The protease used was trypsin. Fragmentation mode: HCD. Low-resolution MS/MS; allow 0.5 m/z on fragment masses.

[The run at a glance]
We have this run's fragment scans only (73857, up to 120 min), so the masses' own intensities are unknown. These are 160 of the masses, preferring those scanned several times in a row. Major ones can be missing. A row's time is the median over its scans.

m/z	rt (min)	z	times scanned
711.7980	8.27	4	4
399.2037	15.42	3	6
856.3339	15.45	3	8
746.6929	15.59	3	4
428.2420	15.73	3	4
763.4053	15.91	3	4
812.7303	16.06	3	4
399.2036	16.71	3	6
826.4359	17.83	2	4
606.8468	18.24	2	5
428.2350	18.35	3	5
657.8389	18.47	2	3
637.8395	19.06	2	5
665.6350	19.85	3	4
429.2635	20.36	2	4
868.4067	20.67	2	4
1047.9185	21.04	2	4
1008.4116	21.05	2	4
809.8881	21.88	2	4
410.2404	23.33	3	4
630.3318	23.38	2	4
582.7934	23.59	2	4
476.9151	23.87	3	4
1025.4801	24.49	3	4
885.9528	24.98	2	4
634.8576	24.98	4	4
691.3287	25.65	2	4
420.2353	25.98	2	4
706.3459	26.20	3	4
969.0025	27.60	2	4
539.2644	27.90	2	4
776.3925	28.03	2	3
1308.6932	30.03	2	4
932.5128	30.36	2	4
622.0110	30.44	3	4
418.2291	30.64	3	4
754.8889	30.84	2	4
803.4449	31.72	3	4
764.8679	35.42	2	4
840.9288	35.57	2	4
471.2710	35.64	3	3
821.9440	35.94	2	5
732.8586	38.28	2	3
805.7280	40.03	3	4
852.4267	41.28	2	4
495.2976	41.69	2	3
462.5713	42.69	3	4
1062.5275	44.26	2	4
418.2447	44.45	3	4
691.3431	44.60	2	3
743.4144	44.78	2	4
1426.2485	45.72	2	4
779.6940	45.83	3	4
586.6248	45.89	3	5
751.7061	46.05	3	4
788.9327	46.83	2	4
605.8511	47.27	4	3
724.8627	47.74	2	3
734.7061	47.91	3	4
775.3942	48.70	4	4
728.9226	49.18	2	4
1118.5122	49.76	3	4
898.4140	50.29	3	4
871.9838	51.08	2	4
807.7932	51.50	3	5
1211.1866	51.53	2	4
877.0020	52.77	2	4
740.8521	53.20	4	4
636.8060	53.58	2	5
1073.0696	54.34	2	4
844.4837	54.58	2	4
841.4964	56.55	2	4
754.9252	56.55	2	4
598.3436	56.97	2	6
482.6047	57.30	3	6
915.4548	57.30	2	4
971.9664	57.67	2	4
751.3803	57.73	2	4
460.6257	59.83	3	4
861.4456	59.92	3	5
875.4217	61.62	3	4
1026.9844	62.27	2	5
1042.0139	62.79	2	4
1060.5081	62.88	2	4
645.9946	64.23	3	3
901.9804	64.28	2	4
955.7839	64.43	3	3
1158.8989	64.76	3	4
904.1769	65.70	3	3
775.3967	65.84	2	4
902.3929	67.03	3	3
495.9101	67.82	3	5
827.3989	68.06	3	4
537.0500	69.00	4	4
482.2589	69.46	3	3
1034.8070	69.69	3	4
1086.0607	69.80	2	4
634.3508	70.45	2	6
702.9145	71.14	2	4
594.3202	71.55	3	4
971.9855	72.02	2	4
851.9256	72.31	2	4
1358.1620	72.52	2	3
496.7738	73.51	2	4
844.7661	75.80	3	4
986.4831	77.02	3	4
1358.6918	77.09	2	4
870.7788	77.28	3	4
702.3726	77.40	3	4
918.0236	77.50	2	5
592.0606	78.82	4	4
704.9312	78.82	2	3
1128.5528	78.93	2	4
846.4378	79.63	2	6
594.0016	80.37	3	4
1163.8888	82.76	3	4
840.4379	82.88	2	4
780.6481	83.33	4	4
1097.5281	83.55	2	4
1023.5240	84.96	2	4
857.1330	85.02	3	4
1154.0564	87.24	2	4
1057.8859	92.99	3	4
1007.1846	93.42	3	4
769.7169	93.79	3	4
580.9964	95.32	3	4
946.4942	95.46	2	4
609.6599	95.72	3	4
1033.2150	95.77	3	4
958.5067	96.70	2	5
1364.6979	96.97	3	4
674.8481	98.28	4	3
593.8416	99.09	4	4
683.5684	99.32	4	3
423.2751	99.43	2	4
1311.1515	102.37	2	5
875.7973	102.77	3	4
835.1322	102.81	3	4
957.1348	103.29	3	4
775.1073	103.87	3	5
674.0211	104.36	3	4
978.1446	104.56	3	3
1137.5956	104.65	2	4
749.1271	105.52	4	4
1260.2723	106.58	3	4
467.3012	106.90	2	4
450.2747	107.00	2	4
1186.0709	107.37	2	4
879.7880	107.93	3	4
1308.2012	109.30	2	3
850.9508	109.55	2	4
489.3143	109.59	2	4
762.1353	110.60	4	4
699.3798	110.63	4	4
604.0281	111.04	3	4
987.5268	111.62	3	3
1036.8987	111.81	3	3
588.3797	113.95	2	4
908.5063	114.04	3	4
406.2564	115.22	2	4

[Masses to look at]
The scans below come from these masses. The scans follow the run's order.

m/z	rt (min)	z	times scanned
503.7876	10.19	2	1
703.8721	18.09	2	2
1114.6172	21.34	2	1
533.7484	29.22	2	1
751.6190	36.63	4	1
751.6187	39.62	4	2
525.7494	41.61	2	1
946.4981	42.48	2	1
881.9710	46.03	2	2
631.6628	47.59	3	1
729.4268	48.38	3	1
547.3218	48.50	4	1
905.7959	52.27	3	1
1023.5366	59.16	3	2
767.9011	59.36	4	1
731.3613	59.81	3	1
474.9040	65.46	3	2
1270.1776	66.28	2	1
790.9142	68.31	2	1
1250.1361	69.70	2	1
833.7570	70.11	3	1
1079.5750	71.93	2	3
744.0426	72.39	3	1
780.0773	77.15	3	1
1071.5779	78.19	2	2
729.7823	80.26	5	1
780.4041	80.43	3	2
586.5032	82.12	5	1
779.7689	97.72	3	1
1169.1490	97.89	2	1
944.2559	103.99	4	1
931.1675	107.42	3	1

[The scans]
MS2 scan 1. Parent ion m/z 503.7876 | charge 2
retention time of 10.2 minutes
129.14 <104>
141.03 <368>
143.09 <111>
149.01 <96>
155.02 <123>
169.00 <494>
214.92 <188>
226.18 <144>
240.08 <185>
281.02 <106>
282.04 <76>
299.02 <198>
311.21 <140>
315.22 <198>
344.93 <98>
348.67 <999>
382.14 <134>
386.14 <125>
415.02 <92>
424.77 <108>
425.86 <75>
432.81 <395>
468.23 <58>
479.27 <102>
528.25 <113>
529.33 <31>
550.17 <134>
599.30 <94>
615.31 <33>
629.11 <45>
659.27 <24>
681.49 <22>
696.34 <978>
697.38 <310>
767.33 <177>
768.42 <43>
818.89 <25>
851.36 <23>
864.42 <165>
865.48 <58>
Possible identities:
1. AAPAPAAAAPKA: 0.99
Labelled peaks: 143.09 -> b2, 240.08 -> b3, 311.21 -> b4, 315.22 -> y3, 348.67 -> y8^2+, 386.14 -> y4, 432.81 -> y10^2+, 468.23 -> y11^2+, 479.27 -> b6, 528.25 -> y6, 529.33 -> y6 isotope, 550.17 -> b7, 599.30 -> y7, 696.34 -> y8, 697.38 -> y8 isotope, 767.33 -> y9, 768.42 -> y9 isotope, 864.42 -> y10, 865.48 -> y10 isotope

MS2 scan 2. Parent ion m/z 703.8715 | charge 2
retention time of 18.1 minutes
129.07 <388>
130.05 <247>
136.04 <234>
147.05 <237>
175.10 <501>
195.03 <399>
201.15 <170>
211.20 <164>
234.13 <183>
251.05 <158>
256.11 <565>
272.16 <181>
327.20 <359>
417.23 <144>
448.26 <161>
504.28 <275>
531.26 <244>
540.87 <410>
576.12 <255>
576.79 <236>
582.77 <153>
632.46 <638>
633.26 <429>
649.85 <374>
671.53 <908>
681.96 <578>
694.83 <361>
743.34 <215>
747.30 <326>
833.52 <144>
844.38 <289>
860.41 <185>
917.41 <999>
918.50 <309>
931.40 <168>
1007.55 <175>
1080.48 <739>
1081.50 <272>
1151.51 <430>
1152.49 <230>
Possible identities:
1. AALAYGLDKGTGNR: 0.99
Labelled peaks: 136.04 -> Imm-Y, 175.10 -> y1, 256.11 -> b3, 272.16 -> y2-17, 327.20 -> b4, 504.28 -> y5, 531.26 -> b11^2+, 540.87 -> y10^2+, 576.12 -> y11^2+, 694.83 -> p-18^2+, 747.30 -> y7, 860.41 -> y8, 917.41 -> y9, 918.50 -> y9 isotope, 1080.48 -> y10, 1081.50 -> y10 isotope, 1151.51 -> y11, 1152.49 -> y11 isotope

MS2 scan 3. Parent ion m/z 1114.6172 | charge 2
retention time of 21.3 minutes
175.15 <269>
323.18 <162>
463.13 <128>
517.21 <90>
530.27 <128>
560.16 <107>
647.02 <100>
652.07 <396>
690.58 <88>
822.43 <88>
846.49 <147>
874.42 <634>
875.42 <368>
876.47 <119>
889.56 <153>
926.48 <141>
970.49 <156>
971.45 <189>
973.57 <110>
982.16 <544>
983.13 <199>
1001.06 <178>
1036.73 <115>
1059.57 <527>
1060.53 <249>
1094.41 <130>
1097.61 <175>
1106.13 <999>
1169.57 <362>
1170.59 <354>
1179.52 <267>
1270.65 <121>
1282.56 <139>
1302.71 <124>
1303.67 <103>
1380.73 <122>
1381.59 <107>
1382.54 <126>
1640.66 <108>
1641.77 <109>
Possible identities:
1. IATGQIAGVDKDGRPLQPHVR: 0.60
2. anything else: 0.40
Labelled peaks: 175.15 -> y1, 652.07 -> y11^2+, 846.49 -> y7, 926.48 -> b10, 1059.57 -> y9, 1060.53 -> y9 isotope, 1169.57 -> b12, 1302.71 -> y11, 1303.67 -> y11 isotope

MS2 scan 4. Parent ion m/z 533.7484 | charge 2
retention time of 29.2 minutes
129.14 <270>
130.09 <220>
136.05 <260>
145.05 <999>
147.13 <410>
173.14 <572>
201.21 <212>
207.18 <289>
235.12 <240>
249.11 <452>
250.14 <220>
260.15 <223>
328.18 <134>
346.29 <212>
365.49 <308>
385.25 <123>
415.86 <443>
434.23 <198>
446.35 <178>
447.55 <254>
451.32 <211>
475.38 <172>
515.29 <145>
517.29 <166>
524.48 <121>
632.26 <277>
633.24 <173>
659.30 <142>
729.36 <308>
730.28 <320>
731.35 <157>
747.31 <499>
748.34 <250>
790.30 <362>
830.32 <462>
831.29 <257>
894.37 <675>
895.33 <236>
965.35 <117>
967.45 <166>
Possible identities:
1. TAM(+15.99)DDAWLK: 0.99
Labelled peaks: 129.14 -> y1-18, 145.05 -> a2, 147.13 -> y1, 173.14 -> b2, 260.15 -> y2, 446.35 -> y3, 517.29 -> y4, 632.26 -> y5, 730.28 -> y6-17, 731.35 -> y6-17 isotope, 747.31 -> y6, 748.34 -> y6 isotope, 894.37 -> y7, 895.33 -> y7 isotope, 965.35 -> y8

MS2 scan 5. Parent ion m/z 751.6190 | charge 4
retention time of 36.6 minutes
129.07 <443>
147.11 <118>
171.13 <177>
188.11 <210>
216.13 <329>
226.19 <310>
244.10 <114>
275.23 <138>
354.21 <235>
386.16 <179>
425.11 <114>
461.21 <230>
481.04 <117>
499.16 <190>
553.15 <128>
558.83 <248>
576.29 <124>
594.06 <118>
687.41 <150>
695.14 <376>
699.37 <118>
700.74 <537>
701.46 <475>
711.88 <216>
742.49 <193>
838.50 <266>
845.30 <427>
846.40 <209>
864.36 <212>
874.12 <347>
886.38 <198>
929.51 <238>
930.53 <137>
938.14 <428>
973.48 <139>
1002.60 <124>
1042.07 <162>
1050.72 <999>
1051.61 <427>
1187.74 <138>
Possible identities:
1. NTSTINN(+0.98)GTPQQAQSMAATIKPGDDWKK: 0.55
2. NTSTIN(+0.98)NGTPQQAQSMAATIKPGDDWKK: 0.10
3. NTSTINNGTPQQ(+0.98)AQSMAATIKPGDDWKK: 0.05
4. NTSTINNGTPQ(+0.98)QAQSMAATIKPGDDWKK: 0.05
5. anything else: 0.25
Too few site-determining ions to place the modification firmly.
Labelled peaks, taking the likeliest candidate: 129.07 -> y1-18, 147.11 -> y1, 188.11 -> a2, 216.13 -> b2, 275.23 -> y2, 386.16 -> b4-18, 461.21 -> y3, 499.16 -> b5-18, 576.29 -> y4, 700.74 -> y19^3+, 838.50 -> y15^2+, 845.30 -> y7, 846.40 -> y7 isotope, 864.36 -> b17-18^2+, 874.12 -> y16^2+, 886.38 -> b9-18, 938.14 -> y17^2+, 973.48 -> y8, 1050.72 -> y19^2+

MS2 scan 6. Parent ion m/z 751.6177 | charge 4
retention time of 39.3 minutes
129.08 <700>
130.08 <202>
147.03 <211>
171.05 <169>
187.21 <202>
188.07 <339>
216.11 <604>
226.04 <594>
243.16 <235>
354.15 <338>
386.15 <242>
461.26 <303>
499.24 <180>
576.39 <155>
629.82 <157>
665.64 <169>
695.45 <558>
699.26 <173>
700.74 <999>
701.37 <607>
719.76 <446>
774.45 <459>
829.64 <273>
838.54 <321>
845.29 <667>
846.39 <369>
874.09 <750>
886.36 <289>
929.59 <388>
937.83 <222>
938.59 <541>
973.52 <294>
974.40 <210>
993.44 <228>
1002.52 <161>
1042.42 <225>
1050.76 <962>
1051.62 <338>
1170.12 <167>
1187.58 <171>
Possible identities:
1. NTSTINN(+0.98)GTPQQAQSMAATIKPGDDWKK: 0.50
2. NTSTINNGTPQQ(+0.98)AQSMAATIKPGDDWKK: 0.20
3. NTSTINNGTPQ(+0.98)QAQSMAATIKPGDDWKK: 0.15
4. NTSTIN(+0.98)NGTPQQAQSMAATIKPGDDWKK: 0.10
Too few site-determining ions to place the modification firmly.
Labelled peaks, taking the likeliest candidate: 129.08 -> y1-18, 147.03 -> y1, 188.07 -> a2, 216.11 -> b2, 386.15 -> b4-18, 461.26 -> y3, 499.24 -> b5-18, 576.39 -> y4, 665.64 -> y12^2+, 700.74 -> y19^3+, 719.76 -> b14-18^2+, 774.45 -> y14^2+, 838.54 -> y15^2+, 845.29 -> y7, 846.39 -> y7 isotope, 874.09 -> y16^2+, 886.36 -> b9-18, 937.83 -> y17^2+, 973.52 -> y8, 974.40 -> y8 isotope, 993.44 -> y18-17^2+ or y18-18^2+, 1050.76 -> y19^2+, 1187.58 -> y10

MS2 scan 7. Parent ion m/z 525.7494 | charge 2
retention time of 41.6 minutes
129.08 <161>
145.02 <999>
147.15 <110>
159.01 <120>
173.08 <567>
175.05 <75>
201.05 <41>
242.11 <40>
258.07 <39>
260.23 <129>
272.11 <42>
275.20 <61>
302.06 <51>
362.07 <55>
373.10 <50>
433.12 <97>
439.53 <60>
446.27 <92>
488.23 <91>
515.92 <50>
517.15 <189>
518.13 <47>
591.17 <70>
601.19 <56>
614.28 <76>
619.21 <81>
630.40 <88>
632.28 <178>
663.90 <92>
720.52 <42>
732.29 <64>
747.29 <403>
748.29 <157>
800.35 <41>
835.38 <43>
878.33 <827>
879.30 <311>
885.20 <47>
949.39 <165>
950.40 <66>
Compared with scan 4, the neutral mass is about 16.00 Da lighter. The peaks in common include that scan's b2, y1, y2, y3, y5 and y6. Moved by the same mass: that scan's y7 to 878.33, y8 to 949.39.
Possible identities:
1. TAMDDAWLK: 0.99
Labelled peaks: 129.08 -> y1-18, 145.02 -> a2, 147.15 -> y1, 159.01 -> Imm-W, 173.08 -> b2, 242.11 -> y2-18, 260.23 -> y2, 446.27 -> y3, 614.28 -> y5-18, 632.28 -> y5, 747.29 -> y6, 748.29 -> y6 isotope, 878.33 -> y7, 879.30 -> y7 isotope, 949.39 -> y8, 950.40 -> y8 isotope

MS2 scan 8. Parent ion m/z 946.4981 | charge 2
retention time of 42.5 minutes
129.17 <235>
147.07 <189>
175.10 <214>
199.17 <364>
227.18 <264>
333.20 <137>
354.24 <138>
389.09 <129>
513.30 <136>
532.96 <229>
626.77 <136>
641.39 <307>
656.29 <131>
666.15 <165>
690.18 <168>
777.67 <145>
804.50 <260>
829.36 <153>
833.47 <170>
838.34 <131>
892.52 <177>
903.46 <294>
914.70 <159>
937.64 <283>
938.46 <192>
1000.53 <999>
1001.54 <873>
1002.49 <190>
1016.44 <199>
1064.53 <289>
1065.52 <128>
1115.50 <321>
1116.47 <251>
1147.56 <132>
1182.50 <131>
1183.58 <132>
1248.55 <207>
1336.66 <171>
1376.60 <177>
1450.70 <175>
Possible identities:
1. LLSENGYDPVYGARPLK: 0.99
Labelled peaks: 129.17 -> y1-18, 147.07 -> y1, 199.17 -> a2, 227.18 -> b2, 513.30 -> y4, 641.39 -> y6, 804.50 -> y7, 833.47 -> y15^2+, 892.52 -> b8, 903.46 -> y8, 937.64 -> p-18^2+, 1000.53 -> y9, 1115.50 -> y10, 1116.47 -> y10 isotope

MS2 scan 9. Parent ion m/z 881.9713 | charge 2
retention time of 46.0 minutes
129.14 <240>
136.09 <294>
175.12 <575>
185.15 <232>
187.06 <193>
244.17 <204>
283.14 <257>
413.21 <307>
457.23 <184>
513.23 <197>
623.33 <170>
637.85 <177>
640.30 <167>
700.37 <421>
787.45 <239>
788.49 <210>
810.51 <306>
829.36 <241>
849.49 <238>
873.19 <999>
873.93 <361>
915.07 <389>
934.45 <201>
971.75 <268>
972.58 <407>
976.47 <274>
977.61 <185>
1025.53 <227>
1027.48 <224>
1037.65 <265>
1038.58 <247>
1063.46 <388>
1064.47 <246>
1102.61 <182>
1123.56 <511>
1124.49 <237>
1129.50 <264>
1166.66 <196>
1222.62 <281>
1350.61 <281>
Possible identities:
1. AGQRQVFFELNGQLR: 0.99
Labelled peaks: 129.14 -> b2, 175.12 -> y1, 413.21 -> b4, 513.23 -> a5, 623.33 -> b6-17, 640.30 -> b6, 700.37 -> y6, 787.45 -> b7, 829.36 -> y7, 873.19 -> p-18^2+, 873.93 -> p-17^2+, 934.45 -> b8, 976.47 -> y8, 977.61 -> y8 isotope, 1063.46 -> b9, 1064.47 -> b9 isotope, 1123.56 -> y9, 1124.49 -> y9 isotope, 1222.62 -> y10, 1350.61 -> y11

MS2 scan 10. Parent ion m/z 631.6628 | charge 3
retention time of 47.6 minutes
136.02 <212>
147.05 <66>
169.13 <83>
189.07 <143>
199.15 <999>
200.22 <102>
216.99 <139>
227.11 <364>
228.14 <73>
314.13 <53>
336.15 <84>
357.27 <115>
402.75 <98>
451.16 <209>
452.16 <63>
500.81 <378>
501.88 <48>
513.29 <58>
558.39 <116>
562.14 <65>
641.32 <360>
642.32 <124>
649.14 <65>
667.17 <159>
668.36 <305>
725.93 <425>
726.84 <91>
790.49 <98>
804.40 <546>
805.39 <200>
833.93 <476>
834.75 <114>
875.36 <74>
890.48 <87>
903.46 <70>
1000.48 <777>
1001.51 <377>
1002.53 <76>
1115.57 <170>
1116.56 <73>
Relative to scan 8, the neutral mass is about 0.98 Da heavier. The peaks in common include that scan's y1, y4, y6, y7, y8, y9, y10 and y15^2+.
Possible identities:
1. LLSEN(+0.98)GYDPVYGARPLK: 0.98
Labelled peaks: 136.02 -> Imm-Y, 147.05 -> y1, 199.15 -> a2, 227.11 -> b2, 314.13 -> b3, 357.27 -> y3, 402.75 -> y7^2+, 500.81 -> y9^2+, 513.29 -> y4, 558.39 -> y10^2+, 641.32 -> y6, 642.32 -> y6 isotope, 668.36 -> y12^2+, 725.93 -> y13^2+, 790.49 -> y14^2+, 804.40 -> y7, 805.39 -> y7 isotope, 833.93 -> y15^2+, 875.36 -> b8-18, 890.48 -> y16^2+, 903.46 -> y8, 1000.48 -> y9, 1001.51 -> y9 isotope, 1115.57 -> y10, 1116.56 -> y10 isotope

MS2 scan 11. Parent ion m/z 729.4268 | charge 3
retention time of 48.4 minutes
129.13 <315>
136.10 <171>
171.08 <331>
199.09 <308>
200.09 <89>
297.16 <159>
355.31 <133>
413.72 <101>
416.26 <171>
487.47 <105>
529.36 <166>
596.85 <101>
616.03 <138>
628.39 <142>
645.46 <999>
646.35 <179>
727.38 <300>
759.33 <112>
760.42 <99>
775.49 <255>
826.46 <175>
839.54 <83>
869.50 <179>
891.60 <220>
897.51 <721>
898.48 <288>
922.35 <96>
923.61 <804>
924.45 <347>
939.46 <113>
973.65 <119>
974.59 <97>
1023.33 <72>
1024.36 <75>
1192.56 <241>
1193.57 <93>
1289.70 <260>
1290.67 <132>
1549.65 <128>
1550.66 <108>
Possible identities:
1. K(+42.01)TLLTQVAPPGVTAHVVDVAK: 0.25
2. (+42.01)-KTLLTQVAPPGVTAHVVDVAK: 0.10
3. anything else: 0.65
Too few site-determining ions to place the modification firmly.
Labelled peaks, taking the likeliest candidate: 129.13 -> y1-18, 355.31 -> b6-18^2+, 413.72 -> b7^2+, 487.47 -> y15^3+, 596.85 -> y12^2+, 645.46 -> y13^2+, 727.38 -> b6, 826.46 -> b7, 897.51 -> b8, 898.48 -> b8 isotope, 939.46 -> y9, 1192.56 -> y12, 1193.57 -> y12 isotope, 1289.70 -> y13, 1290.67 -> y13 isotope

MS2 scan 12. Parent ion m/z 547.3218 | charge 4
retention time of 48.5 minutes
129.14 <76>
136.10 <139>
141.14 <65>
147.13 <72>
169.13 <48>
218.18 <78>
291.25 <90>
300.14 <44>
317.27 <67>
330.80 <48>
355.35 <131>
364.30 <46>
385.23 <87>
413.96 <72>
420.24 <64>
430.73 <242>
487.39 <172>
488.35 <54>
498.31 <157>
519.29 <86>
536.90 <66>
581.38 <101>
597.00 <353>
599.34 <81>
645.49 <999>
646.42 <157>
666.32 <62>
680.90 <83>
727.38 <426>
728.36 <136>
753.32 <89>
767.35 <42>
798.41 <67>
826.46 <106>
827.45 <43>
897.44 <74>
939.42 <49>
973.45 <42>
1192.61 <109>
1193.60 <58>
Possible identities:
1. (+42.01)-KTLLTQVAPPGVTAHVVDVAK: 0.70
2. K(+42.01)TLLTQVAPPGVTAHVVDVAK: 0.15
3. anything else: 0.15
Too few site-determining ions to place the modification firmly.
Labelled peaks, taking the likeliest candidate: 129.14 -> y1-18, 147.13 -> y1, 218.18 -> y2, 291.25 -> b5-18^2+, 317.27 -> y3, 355.35 -> b6-18^2+, 364.30 -> b6^2+, 385.23 -> b3, 413.96 -> b7^2+, 420.24 -> y8^2+, 430.73 -> y13^3+, 487.39 -> y15^3+, 498.31 -> b4, 581.38 -> b5-18, 597.00 -> y12^2+, 599.34 -> b5, 645.49 -> y13^2+, 680.90 -> y14^2+ or b20^3+, 727.38 -> b6, 728.36 -> b6 isotope, 767.35 -> y7, 798.41 -> a7, 826.46 -> b7, 827.45 -> b7 isotope, 897.44 -> b8, 939.42 -> y9, 1192.61 -> y12, 1193.60 -> y12 isotope

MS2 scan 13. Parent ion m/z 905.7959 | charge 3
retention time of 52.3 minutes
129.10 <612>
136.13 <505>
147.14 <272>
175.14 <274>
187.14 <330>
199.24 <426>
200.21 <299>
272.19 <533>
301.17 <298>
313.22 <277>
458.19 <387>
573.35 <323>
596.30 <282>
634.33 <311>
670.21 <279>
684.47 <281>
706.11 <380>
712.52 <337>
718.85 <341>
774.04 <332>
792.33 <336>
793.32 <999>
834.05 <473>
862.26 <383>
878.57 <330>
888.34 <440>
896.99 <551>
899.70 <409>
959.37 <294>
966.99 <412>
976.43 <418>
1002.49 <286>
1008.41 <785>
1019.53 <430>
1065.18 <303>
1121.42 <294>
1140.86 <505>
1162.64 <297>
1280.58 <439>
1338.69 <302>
Possible identities:
1. VVQM(+15.99)LLGHSDLSTTQIYTHVATER: 0.90
Labelled peaks: 136.13 -> Imm-Y, 175.14 -> y1, 199.24 -> b2, 596.30 -> b11-18^2+, 712.52 -> y6, 959.37 -> y8-17, 976.43 -> y8, 1002.49 -> b18^2+, 1008.41 -> y18^2+, 1065.18 -> y19^2+

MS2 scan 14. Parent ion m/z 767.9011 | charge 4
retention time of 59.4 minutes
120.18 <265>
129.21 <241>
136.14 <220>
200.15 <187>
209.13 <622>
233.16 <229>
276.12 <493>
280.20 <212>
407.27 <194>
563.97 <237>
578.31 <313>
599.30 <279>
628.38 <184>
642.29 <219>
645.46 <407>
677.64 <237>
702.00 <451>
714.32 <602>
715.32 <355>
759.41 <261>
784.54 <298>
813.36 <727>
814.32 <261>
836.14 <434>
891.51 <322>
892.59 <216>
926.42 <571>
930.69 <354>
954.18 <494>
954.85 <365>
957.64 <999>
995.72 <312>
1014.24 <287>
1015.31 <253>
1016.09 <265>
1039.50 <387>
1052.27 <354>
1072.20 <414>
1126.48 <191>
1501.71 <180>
Possible identities:
1. AHALFTRDVDYIVKDGEVIIVDEHTGR: 0.90
Labelled peaks: 120.18 -> Imm-F, 136.14 -> Imm-Y, 209.13 -> b2, 280.20 -> b3, 407.27 -> y7^2+, 563.97 -> b10^2+, 599.30 -> y5, 645.46 -> b11^2+, 677.64 -> b18^3+, 702.00 -> b12^2+, 714.32 -> y6, 715.32 -> y6 isotope, 784.54 -> y14^2+, 813.36 -> y7, 814.32 -> y7 isotope, 926.42 -> y8, 930.69 -> y24^3+, 954.18 -> y25^3+, 1039.50 -> y9, 1072.20 -> b19^2+, 1126.48 -> b10, 1501.71 -> b13

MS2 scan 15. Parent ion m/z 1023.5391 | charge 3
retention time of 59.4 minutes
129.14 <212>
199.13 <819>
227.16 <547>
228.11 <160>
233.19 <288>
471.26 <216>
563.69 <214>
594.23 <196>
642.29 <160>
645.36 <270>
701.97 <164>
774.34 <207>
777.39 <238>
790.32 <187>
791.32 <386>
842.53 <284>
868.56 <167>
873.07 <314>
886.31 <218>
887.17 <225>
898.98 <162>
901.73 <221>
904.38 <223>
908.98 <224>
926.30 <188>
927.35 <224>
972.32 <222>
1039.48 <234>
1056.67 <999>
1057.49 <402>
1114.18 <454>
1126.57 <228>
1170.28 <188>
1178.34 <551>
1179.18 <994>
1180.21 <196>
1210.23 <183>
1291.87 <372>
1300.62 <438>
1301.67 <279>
The same neutral mass as scan 14, at another charge and at about the same time. Shared peaks include that scan's b10, b10^2+, b11^2+, b12^2+, y8 and y9.
Possible identities:
1. AHALFTRDVDYIVKDGEVIIVDEHTGR: 0.90
Labelled peaks: 563.69 -> b10^2+, 594.23 -> y16^3+, 645.36 -> b11^2+, 701.97 -> b12^2+, 873.07 -> b15^2+, 901.73 -> b16^2+, 926.30 -> y8, 972.32 -> y17^2+, 1039.48 -> y9, 1126.57 -> b10, 1178.34 -> b21^2+, 1300.62 -> b23^2+

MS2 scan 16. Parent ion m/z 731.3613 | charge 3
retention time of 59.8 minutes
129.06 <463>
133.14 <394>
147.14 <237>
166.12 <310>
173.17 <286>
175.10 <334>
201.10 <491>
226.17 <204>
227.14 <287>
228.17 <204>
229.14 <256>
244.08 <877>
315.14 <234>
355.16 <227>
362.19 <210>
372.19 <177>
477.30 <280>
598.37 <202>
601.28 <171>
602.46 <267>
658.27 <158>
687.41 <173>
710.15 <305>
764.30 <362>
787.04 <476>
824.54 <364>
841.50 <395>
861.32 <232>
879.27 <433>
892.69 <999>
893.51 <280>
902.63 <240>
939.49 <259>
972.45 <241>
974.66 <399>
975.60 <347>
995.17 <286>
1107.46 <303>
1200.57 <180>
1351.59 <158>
Possible identities:
1. DQAGIDKIMIDLDGTEN(+0.98)KSK: 0.98
Labelled peaks: 129.06 -> y1-18, 147.14 -> y1, 226.17 -> b2-18, 227.14 -> b2-17, 244.08 -> b2, 315.14 -> b3, 355.16 -> b4-17, 362.19 -> y3, 372.19 -> b4, 477.30 -> y4, 601.28 -> b11^2+, 764.30 -> y7, 841.50 -> b8, 861.32 -> y8-18, 879.27 -> y8, 939.49 -> y17^2+, 972.45 -> b9, 1107.46 -> y10, 1200.57 -> b11, 1351.59 -> y12

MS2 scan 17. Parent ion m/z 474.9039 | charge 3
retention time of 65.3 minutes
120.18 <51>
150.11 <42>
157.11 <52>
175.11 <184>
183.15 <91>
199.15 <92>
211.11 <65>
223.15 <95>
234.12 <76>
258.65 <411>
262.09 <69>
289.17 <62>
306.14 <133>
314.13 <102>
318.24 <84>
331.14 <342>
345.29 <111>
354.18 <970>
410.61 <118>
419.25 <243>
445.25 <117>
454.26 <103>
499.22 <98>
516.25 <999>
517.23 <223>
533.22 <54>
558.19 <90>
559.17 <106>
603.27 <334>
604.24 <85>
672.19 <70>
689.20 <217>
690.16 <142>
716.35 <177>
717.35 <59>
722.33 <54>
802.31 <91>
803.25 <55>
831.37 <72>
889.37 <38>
Possible identities:
1. (+43.01)-MRNFDLSPLMR: 0.90
Labelled peaks: 120.18 -> Imm-F, 157.11 -> y1-18, 175.11 -> y1, 223.15 -> b3^2+, 258.65 -> y4^2+, 289.17 -> y2-17, 306.14 -> y2, 314.13 -> b2-17, 331.14 -> b2, 345.29 -> b5-18^2+, 354.18 -> b5^2+, 410.61 -> b6^2+, 419.25 -> y3, 445.25 -> b3 or b7-18^2+, 454.26 -> b7^2+, 499.22 -> y4-17, 516.25 -> y4, 517.23 -> y4 isotope, 559.17 -> b9^2+, 603.27 -> y5, 604.24 -> y5 isotope, 716.35 -> y6, 717.35 -> y6 isotope, 802.31 -> b6-18, 803.25 -> b6-18 isotope, 831.37 -> y7, 889.37 -> b7-18

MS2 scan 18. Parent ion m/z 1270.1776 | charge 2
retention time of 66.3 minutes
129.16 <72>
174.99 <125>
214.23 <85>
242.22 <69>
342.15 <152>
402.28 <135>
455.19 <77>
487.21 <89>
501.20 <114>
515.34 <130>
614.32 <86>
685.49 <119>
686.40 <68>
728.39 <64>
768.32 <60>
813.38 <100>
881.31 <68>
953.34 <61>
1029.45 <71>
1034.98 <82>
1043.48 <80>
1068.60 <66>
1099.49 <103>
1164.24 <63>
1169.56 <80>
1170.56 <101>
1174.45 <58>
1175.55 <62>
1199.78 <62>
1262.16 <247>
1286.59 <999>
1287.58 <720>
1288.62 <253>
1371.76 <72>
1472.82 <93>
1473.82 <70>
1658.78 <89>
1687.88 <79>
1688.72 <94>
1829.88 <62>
Possible identities:
1. AAAQLQQGLADTSDENLKAVINLR: 0.99
Labelled peaks: 174.99 -> y1, 214.23 -> b3, 342.15 -> b4, 402.28 -> y3, 455.19 -> b5, 515.34 -> y4, 614.32 -> y5, 685.49 -> y6, 768.32 -> b8, 813.38 -> y7, 881.31 -> b9, 1043.48 -> y19^2+, 1099.49 -> y20^2+, 1169.56 -> y10, 1262.16 -> p-17^2+, 1371.76 -> y12, 1472.82 -> y13, 1473.82 -> y13 isotope, 1658.78 -> y15

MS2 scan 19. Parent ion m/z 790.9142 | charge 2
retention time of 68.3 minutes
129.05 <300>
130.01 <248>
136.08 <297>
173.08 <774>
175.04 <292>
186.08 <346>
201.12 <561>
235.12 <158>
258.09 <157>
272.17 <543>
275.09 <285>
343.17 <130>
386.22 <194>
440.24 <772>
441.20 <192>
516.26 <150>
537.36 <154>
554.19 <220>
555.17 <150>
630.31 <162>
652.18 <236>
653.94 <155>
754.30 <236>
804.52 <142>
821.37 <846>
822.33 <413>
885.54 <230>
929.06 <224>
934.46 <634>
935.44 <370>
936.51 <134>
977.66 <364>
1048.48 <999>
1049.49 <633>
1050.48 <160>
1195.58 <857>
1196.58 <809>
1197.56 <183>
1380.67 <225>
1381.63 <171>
Possible identities:
1. AEGKFTVPASHSPPR: 0.90
Labelled peaks: 173.08 -> a2, 175.04 -> y1, 201.12 -> b2, 258.09 -> b3, 272.17 -> y2, 386.22 -> b4, 516.26 -> b5-17, 1048.48 -> y10, 1049.49 -> y10 isotope, 1195.58 -> y11, 1196.58 -> y11 isotope, 1380.67 -> y13, 1381.63 -> y13 isotope

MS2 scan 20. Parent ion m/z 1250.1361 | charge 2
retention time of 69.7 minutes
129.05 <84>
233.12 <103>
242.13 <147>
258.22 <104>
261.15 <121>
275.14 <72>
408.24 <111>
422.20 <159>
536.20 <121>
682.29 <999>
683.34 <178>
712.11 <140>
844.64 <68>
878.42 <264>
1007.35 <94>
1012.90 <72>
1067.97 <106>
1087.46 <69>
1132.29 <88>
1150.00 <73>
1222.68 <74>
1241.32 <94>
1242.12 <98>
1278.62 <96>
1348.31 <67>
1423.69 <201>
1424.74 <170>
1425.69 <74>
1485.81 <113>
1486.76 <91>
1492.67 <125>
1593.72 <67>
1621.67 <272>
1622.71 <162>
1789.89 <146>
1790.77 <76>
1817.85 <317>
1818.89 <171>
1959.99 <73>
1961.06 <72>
Possible identities:
1. ISVVGMYRNEETLEPVPYFQK: 0.90
Labelled peaks: 129.05 -> y1-18, 275.14 -> y2, 422.20 -> y3, 682.29 -> y5, 683.34 -> y5 isotope, 878.42 -> y7, 1007.35 -> y8, 1150.00 -> y19^2+, 1241.32 -> p-18^2+, 1242.12 -> p-17^2+, 1278.62 -> b11, 1492.67 -> b13, 1621.67 -> b14, 1622.71 -> b14 isotope, 1789.89 -> a16, 1817.85 -> b16, 1818.89 -> b16 isotope

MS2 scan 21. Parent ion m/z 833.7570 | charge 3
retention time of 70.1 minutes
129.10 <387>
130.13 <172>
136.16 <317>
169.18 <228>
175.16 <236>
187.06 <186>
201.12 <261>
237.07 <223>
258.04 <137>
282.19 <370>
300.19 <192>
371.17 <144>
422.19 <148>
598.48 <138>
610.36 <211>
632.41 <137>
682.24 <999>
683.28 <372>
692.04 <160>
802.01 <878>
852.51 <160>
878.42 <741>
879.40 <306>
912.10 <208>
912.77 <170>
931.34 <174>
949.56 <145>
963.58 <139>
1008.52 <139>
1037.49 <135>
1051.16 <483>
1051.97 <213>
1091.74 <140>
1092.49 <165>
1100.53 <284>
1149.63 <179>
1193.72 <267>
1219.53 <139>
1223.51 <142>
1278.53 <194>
Same neutral mass as scan 20, at another charge and at about the same time. Shared peaks include scan 20's b11, y3, y5 and y7.
Possible identities:
1. ISVVGMYRNEETLEPVPYFQK: 0.90
Labelled peaks: 129.10 -> y1-18, 136.16 -> Imm-Y, 201.12 -> b2, 258.04 -> y2-17, 282.19 -> b3-18, 300.19 -> b3, 422.19 -> y3, 682.24 -> y5, 683.28 -> y5 isotope, 878.42 -> y7, 879.40 -> y7 isotope, 1051.16 -> y17^2+, 1091.74 -> y18-18^2+, 1100.53 -> y18^2+, 1149.63 -> b10, 1193.72 -> y20^2+, 1278.53 -> b11

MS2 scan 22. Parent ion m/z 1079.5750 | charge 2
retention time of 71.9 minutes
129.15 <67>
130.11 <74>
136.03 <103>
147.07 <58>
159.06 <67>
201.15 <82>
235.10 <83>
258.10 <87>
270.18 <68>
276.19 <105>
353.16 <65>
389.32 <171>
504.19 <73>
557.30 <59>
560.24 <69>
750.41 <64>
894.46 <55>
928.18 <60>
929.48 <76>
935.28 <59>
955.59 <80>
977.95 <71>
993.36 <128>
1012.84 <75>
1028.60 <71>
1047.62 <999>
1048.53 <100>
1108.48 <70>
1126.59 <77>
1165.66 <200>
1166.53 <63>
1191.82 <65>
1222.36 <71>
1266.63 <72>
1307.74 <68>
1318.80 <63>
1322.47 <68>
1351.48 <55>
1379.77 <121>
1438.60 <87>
Possible identities:
1. GLVTPVLRDVDTLGM(+15.99)ADIEK: 0.99
Labelled peaks: 129.15 -> y1-18, 130.11 -> y1-17, 147.07 -> y1, 258.10 -> y2-18, 270.18 -> b3, 276.19 -> y2, 353.16 -> b4-18, 389.32 -> y3, 504.19 -> y4, 557.30 -> y5-18, 894.46 -> y16^2+, 993.36 -> y9, 1108.48 -> y10, 1165.66 -> b11, 1166.53 -> b11 isotope, 1266.63 -> b12, 1322.47 -> y12, 1379.77 -> b13

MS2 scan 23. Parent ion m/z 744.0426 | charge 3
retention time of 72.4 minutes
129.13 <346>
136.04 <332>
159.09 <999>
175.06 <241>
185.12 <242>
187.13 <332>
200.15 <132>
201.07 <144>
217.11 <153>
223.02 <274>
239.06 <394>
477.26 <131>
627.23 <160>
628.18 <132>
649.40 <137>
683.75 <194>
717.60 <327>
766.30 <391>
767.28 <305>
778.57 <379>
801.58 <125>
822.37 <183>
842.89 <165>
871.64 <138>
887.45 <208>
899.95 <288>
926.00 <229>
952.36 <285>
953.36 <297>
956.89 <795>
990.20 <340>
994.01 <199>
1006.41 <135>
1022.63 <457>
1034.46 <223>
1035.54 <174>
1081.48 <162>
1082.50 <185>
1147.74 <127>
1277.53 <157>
Possible identities:
1. SVGDEVITDKAEVLM(+15.99)FYAAR: 0.99
Labelled peaks: 136.04 -> Imm-Y, 159.09 -> a2, 175.06 -> y1, 187.13 -> b2, 477.26 -> y12^3+, 627.23 -> y5, 766.30 -> y13^2+, 801.58 -> b8, 822.37 -> y14^2+, 887.45 -> y7, 994.01 -> y17^2+, 1022.63 -> y18^2+

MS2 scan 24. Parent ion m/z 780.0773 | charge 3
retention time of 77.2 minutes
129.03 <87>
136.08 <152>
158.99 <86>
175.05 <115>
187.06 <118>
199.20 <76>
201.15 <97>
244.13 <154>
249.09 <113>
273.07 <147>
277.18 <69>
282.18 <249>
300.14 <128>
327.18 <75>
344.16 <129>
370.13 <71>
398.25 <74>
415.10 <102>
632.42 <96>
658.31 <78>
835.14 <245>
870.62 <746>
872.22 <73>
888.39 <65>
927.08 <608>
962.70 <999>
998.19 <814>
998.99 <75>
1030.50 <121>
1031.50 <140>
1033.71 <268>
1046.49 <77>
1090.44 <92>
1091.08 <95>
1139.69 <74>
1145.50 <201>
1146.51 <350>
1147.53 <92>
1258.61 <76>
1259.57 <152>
Possible identities:
1. ASNAAAIALYESLGFNEATIRR: 0.90
Labelled peaks: 136.08 -> Imm-Y, 158.99 -> b2, 175.05 -> y1, 273.07 -> b3, 327.18 -> b4-17, 344.16 -> b4, 398.25 -> b5-17, 415.10 -> b5, 632.42 -> y11^2+, 835.14 -> y14^2+, 870.62 -> y15^2+, 888.39 -> b18-18^2+, 927.08 -> y16^2+, 962.70 -> y17^2+, 998.19 -> y18^2+, 1033.71 -> y19^2+, 1046.49 -> y9-17, 1091.08 -> y20^2+, 1145.50 -> b12-17, 1258.61 -> b13-17

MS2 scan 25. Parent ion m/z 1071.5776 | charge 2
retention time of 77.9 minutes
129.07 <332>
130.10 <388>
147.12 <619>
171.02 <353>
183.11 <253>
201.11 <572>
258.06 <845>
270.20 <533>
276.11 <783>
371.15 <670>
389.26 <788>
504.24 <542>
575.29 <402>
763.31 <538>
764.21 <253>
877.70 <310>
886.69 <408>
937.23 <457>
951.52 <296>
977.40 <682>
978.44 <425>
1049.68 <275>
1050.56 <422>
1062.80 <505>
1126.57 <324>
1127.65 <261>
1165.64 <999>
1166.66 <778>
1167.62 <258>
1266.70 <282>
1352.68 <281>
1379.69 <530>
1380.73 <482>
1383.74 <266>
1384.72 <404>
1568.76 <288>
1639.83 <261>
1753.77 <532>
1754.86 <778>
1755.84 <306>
Compared with scan 22, this peptide measures about 15.99 Da lighter. The peaks in common include that scan's b3, b11, b12, b13, y1, y2, y3 and y4. Moved by the same mass, divided by the ion's charge: that scan's y9 to 977.40, y16^2+ to 886.69.
Possible identities:
1. GLVTPVLRDVDTLGMADIEK: 0.99
Labelled peaks: 129.07 -> y1-18, 147.12 -> y1, 171.02 -> b2, 258.06 -> y2-18, 270.20 -> b3, 276.11 -> y2, 371.15 -> b4, 389.26 -> y3, 504.24 -> y4, 575.29 -> y5, 763.31 -> y7, 764.21 -> y7 isotope, 877.70 -> b17^2+ or y16-18^2+, 886.69 -> y16^2+, 937.23 -> y17^2+, 951.52 -> b9, 977.40 -> y9, 978.44 -> y9 isotope, 1050.56 -> b10, 1062.80 -> p-18^2+, 1165.64 -> b11, 1166.66 -> b11 isotope, 1266.70 -> b12, 1379.69 -> b13, 1380.73 -> b13 isotope, 1753.77 -> b17, 1754.86 -> y16-17, 1755.84 -> y16-17 isotope

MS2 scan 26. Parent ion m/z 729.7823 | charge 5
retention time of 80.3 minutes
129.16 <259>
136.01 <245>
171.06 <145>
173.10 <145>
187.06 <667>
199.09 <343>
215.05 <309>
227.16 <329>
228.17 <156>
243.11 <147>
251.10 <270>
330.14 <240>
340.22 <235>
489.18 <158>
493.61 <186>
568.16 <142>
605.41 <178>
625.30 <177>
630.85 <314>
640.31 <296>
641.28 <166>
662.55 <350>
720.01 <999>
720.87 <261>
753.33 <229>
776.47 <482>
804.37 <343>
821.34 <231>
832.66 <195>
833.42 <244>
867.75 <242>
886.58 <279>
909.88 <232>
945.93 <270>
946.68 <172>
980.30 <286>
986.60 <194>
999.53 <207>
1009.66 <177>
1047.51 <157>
Possible identities:
1. TLDYQSPLTTTRYTLPELLDNSQQLIHEARK: 0.90
Labelled peaks: 136.01 -> Imm-Y, 187.06 -> a2, 215.05 -> b2, 330.14 -> b3, 605.41 -> y10^2+, 640.31 -> y5, 662.55 -> y11^2+, 720.01 -> y12^2+, 753.33 -> y6, 776.47 -> y13^2+, 821.34 -> b14^2+, 909.88 -> y23^3+, 945.93 -> y16^2+, 1047.51 -> b18^2+

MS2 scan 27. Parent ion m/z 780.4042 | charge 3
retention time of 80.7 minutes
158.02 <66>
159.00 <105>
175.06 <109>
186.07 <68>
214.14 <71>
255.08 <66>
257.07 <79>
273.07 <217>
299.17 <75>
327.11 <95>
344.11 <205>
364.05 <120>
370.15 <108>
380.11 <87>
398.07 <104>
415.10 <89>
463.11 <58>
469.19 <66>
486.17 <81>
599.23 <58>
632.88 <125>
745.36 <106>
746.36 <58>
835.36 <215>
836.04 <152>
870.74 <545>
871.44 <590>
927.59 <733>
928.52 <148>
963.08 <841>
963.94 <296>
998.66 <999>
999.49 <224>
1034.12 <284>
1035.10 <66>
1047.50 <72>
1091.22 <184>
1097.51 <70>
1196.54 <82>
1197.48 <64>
Relative to scan 24, the neutral mass is about 0.98 Da heavier. The peaks in common include scan 24's b5, y1, y11^2+, y14^2+, y17^2+, y18^2+, y19^2+ and y20^2+.
Possible identities:
1. ASNAAAIALYESLGFN(+0.98)EATIRR: 0.80
2. anything else: 0.20
Labelled peaks: 158.02 -> y1-17, 159.00 -> b2, 175.06 -> y1, 255.08 -> b3-18, 273.07 -> b3, 327.11 -> b4-17, 344.11 -> b4, 398.07 -> b5-17, 415.10 -> b5, 469.19 -> b6-17, 486.17 -> b6, 599.23 -> b7, 632.88 -> y11^2+, 745.36 -> y6, 746.36 -> y6 isotope, 835.36 -> y14^2+, 871.44 -> y15^2+, 927.59 -> y16^2+, 963.08 -> y17^2+, 998.66 -> y18^2+, 1034.12 -> y19^2+, 1047.50 -> y9-17, 1091.22 -> y20^2+

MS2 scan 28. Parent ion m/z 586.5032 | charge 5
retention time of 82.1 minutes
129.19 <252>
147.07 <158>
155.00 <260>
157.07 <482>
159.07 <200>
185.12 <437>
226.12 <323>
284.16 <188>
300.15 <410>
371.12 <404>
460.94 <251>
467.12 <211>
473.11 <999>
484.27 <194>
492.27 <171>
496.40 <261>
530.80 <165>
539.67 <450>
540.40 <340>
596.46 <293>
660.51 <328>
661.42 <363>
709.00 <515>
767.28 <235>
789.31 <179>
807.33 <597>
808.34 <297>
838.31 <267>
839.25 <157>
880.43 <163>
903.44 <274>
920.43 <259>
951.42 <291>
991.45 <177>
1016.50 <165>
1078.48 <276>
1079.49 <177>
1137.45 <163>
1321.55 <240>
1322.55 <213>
Possible identities: unknown

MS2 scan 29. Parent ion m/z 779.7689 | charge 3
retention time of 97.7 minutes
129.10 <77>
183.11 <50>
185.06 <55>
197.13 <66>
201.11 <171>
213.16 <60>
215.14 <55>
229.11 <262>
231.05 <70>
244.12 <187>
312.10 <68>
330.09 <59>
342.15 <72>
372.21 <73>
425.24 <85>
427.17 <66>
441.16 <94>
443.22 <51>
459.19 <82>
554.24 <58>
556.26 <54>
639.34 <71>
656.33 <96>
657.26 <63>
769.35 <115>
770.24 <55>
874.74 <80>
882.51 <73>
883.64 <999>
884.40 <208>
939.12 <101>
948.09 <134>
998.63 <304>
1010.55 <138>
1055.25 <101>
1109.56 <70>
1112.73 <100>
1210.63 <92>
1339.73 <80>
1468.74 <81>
Possible identities:
1. IDITEPSIEETVQIINGLKPK: 0.99
Labelled peaks: 129.10 -> y1-18, 201.11 -> a2, 229.11 -> b2, 244.12 -> y2, 342.15 -> b3, 372.21 -> y3, 425.24 -> b4-18, 443.22 -> b4, 554.24 -> b5-18, 639.34 -> y6-17, 656.33 -> y6, 769.35 -> y7, 770.24 -> y7 isotope, 882.51 -> y8, 883.64 -> y16^2+, 939.12 -> y17-18^2+, 948.09 -> y17^2+, 998.63 -> y18^2+, 1010.55 -> y9, 1055.25 -> y19^2+, 1112.73 -> y20^2+, 1210.63 -> y11, 1339.73 -> y12, 1468.74 -> y13

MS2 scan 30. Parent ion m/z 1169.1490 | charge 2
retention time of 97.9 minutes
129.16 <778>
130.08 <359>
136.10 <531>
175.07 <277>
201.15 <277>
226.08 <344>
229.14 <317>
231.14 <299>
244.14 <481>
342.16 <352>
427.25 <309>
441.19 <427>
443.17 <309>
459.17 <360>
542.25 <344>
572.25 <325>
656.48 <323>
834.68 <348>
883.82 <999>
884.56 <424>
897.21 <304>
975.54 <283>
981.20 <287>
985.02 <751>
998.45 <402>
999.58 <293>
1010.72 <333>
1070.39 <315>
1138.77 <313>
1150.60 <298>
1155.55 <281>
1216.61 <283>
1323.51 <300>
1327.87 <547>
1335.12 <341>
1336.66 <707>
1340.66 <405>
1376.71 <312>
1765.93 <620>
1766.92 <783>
Same neutral mass as scan 29, in a different charge state and at about the same time. Recurring here: that scan's b2, b3, b4, y2, y6, y9 and y16^2+.
Possible identities:
1. IDITEPSIEETVQIINGLKPK: 0.99
Labelled peaks: 129.16 -> y1-18, 201.15 -> a2, 226.08 -> y2-18, 229.14 -> b2, 244.14 -> y2, 342.16 -> b3, 443.17 -> b4, 542.25 -> y5, 572.25 -> b5, 656.48 -> y6, 883.82 -> y16^2+, 998.45 -> b9, 999.58 -> b9 isotope, 1010.72 -> y9, 1765.93 -> y16, 1766.92 -> y16 isotope

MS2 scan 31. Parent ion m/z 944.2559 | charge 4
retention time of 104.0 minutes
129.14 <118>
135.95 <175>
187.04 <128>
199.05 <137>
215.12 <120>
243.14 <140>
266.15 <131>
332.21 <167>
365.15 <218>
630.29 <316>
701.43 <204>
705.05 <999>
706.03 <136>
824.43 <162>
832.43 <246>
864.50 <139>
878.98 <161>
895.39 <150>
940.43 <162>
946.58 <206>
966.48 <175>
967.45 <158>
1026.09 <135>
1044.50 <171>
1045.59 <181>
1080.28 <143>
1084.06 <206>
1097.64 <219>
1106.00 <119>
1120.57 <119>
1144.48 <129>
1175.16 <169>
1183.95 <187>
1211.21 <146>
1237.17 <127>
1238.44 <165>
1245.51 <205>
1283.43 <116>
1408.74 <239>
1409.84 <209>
Possible identities:
1. IVRNELVAAMGEENQTLNLAAQPPAVVLMAGLQGAGK: 0.90
Labelled peaks: 129.14 -> y1-18 or y3-18^2+, 187.04 -> y2-17, 332.21 -> y4, 630.29 -> y7, 701.43 -> y8, 705.05 -> y15^2+, 824.43 -> b7, 832.43 -> y9, 895.39 -> b8, 966.48 -> b9, 1044.50 -> y11, 1084.06 -> b20^2+, 1097.64 -> b10, 1183.95 -> b22^2+, 1237.17 -> y25-18^2+, 1408.74 -> y15, 1409.84 -> y15 isotope

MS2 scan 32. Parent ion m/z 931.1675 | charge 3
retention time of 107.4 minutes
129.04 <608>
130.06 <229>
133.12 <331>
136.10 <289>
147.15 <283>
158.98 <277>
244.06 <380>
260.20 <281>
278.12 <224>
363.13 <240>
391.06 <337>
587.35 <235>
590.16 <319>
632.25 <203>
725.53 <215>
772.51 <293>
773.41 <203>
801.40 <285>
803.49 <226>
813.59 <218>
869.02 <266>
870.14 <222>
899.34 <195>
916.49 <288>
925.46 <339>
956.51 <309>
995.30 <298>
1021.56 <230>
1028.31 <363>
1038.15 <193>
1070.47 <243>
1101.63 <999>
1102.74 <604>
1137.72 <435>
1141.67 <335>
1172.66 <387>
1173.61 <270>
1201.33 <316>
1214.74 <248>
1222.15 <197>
Possible identities:
1. DAGFQAFADKVLDAAVAGKITDVEVLK: 0.99
Labelled peaks: 129.04 -> y1-18, 147.15 -> y1, 158.98 -> a2, 244.06 -> b3, 260.20 -> y2, 363.13 -> a4, 391.06 -> b4, 587.35 -> y5, 590.16 -> b6, 632.25 -> b12^2+, 725.53 -> b14^2+, 801.40 -> b16-18^2+ or y23^3+, 803.49 -> y7, 916.49 -> y8, 925.46 -> p-18^3+, 995.30 -> b20^2+, 1028.31 -> y20^2+, 1101.63 -> y10, 1102.74 -> y10 isotope, 1172.66 -> y11, 1173.61 -> y11 isotope, 1201.33 -> y23^2+

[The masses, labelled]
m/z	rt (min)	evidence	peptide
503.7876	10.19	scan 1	AAPAPAAAAPKA
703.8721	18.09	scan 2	AALAYGLDKGTGNR
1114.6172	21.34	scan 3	IATGQIAGVDKDGRPLQPHVR (uncertain)
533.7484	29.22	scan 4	TAM(+15.99)DDAWLK
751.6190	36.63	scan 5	NTSTINN(+0.98)GTPQQAQSMAATIKPGDDWKK (uncertain)
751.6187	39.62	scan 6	NTSTINN(+0.98)GTPQQAQSMAATIKPGDDWKK (site uncertain)
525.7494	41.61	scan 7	TAMDDAWLK
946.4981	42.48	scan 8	LLSENGYDPVYGARPLK
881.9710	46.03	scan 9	AGQRQVFFELNGQLR
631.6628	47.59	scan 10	LLSEN(+0.98)GYDPVYGARPLK
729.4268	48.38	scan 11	K(+42.01)TLLTQVAPPGVTAHVVDVAK (only a guess)
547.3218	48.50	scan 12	(+42.01)-KTLLTQVAPPGVTAHVVDVAK (site uncertain)
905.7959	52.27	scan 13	VVQM(+15.99)LLGHSDLSTTQIYTHVATER
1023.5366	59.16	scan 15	AHALFTRDVDYIVKDGEVIIVDEHTGR
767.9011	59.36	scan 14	AHALFTRDVDYIVKDGEVIIVDEHTGR
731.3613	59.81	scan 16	DQAGIDKIMIDLDGTEN(+0.98)KSK
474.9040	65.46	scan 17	(+43.01)-MRNFDLSPLMR
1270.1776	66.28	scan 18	AAAQLQQGLADTSDENLKAVINLR
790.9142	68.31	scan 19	AEGKFTVPASHSPPR
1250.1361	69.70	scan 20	ISVVGMYRNEETLEPVPYFQK
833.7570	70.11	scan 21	ISVVGMYRNEETLEPVPYFQK
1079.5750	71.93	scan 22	GLVTPVLRDVDTLGM(+15.99)ADIEK
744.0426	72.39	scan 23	SVGDEVITDKAEVLM(+15.99)FYAAR
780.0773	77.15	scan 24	ASNAAAIALYESLGFNEATIRR
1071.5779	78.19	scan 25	GLVTPVLRDVDTLGMADIEK
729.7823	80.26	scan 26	TLDYQSPLTTTRYTLPELLDNSQQLIHEARK
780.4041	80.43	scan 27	ASNAAAIALYESLGFN(+0.98)EATIRR (uncertain)
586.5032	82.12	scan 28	no label
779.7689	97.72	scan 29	IDITEPSIEETVQIINGLKPK
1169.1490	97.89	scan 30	IDITEPSIEETVQIINGLKPK
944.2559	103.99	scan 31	IVRNELVAAMGEENQTLNLAAQPPAVVLMAGLQGAGK
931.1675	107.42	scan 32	DAGFQAFADKVLDAAVAGKITDVEVLK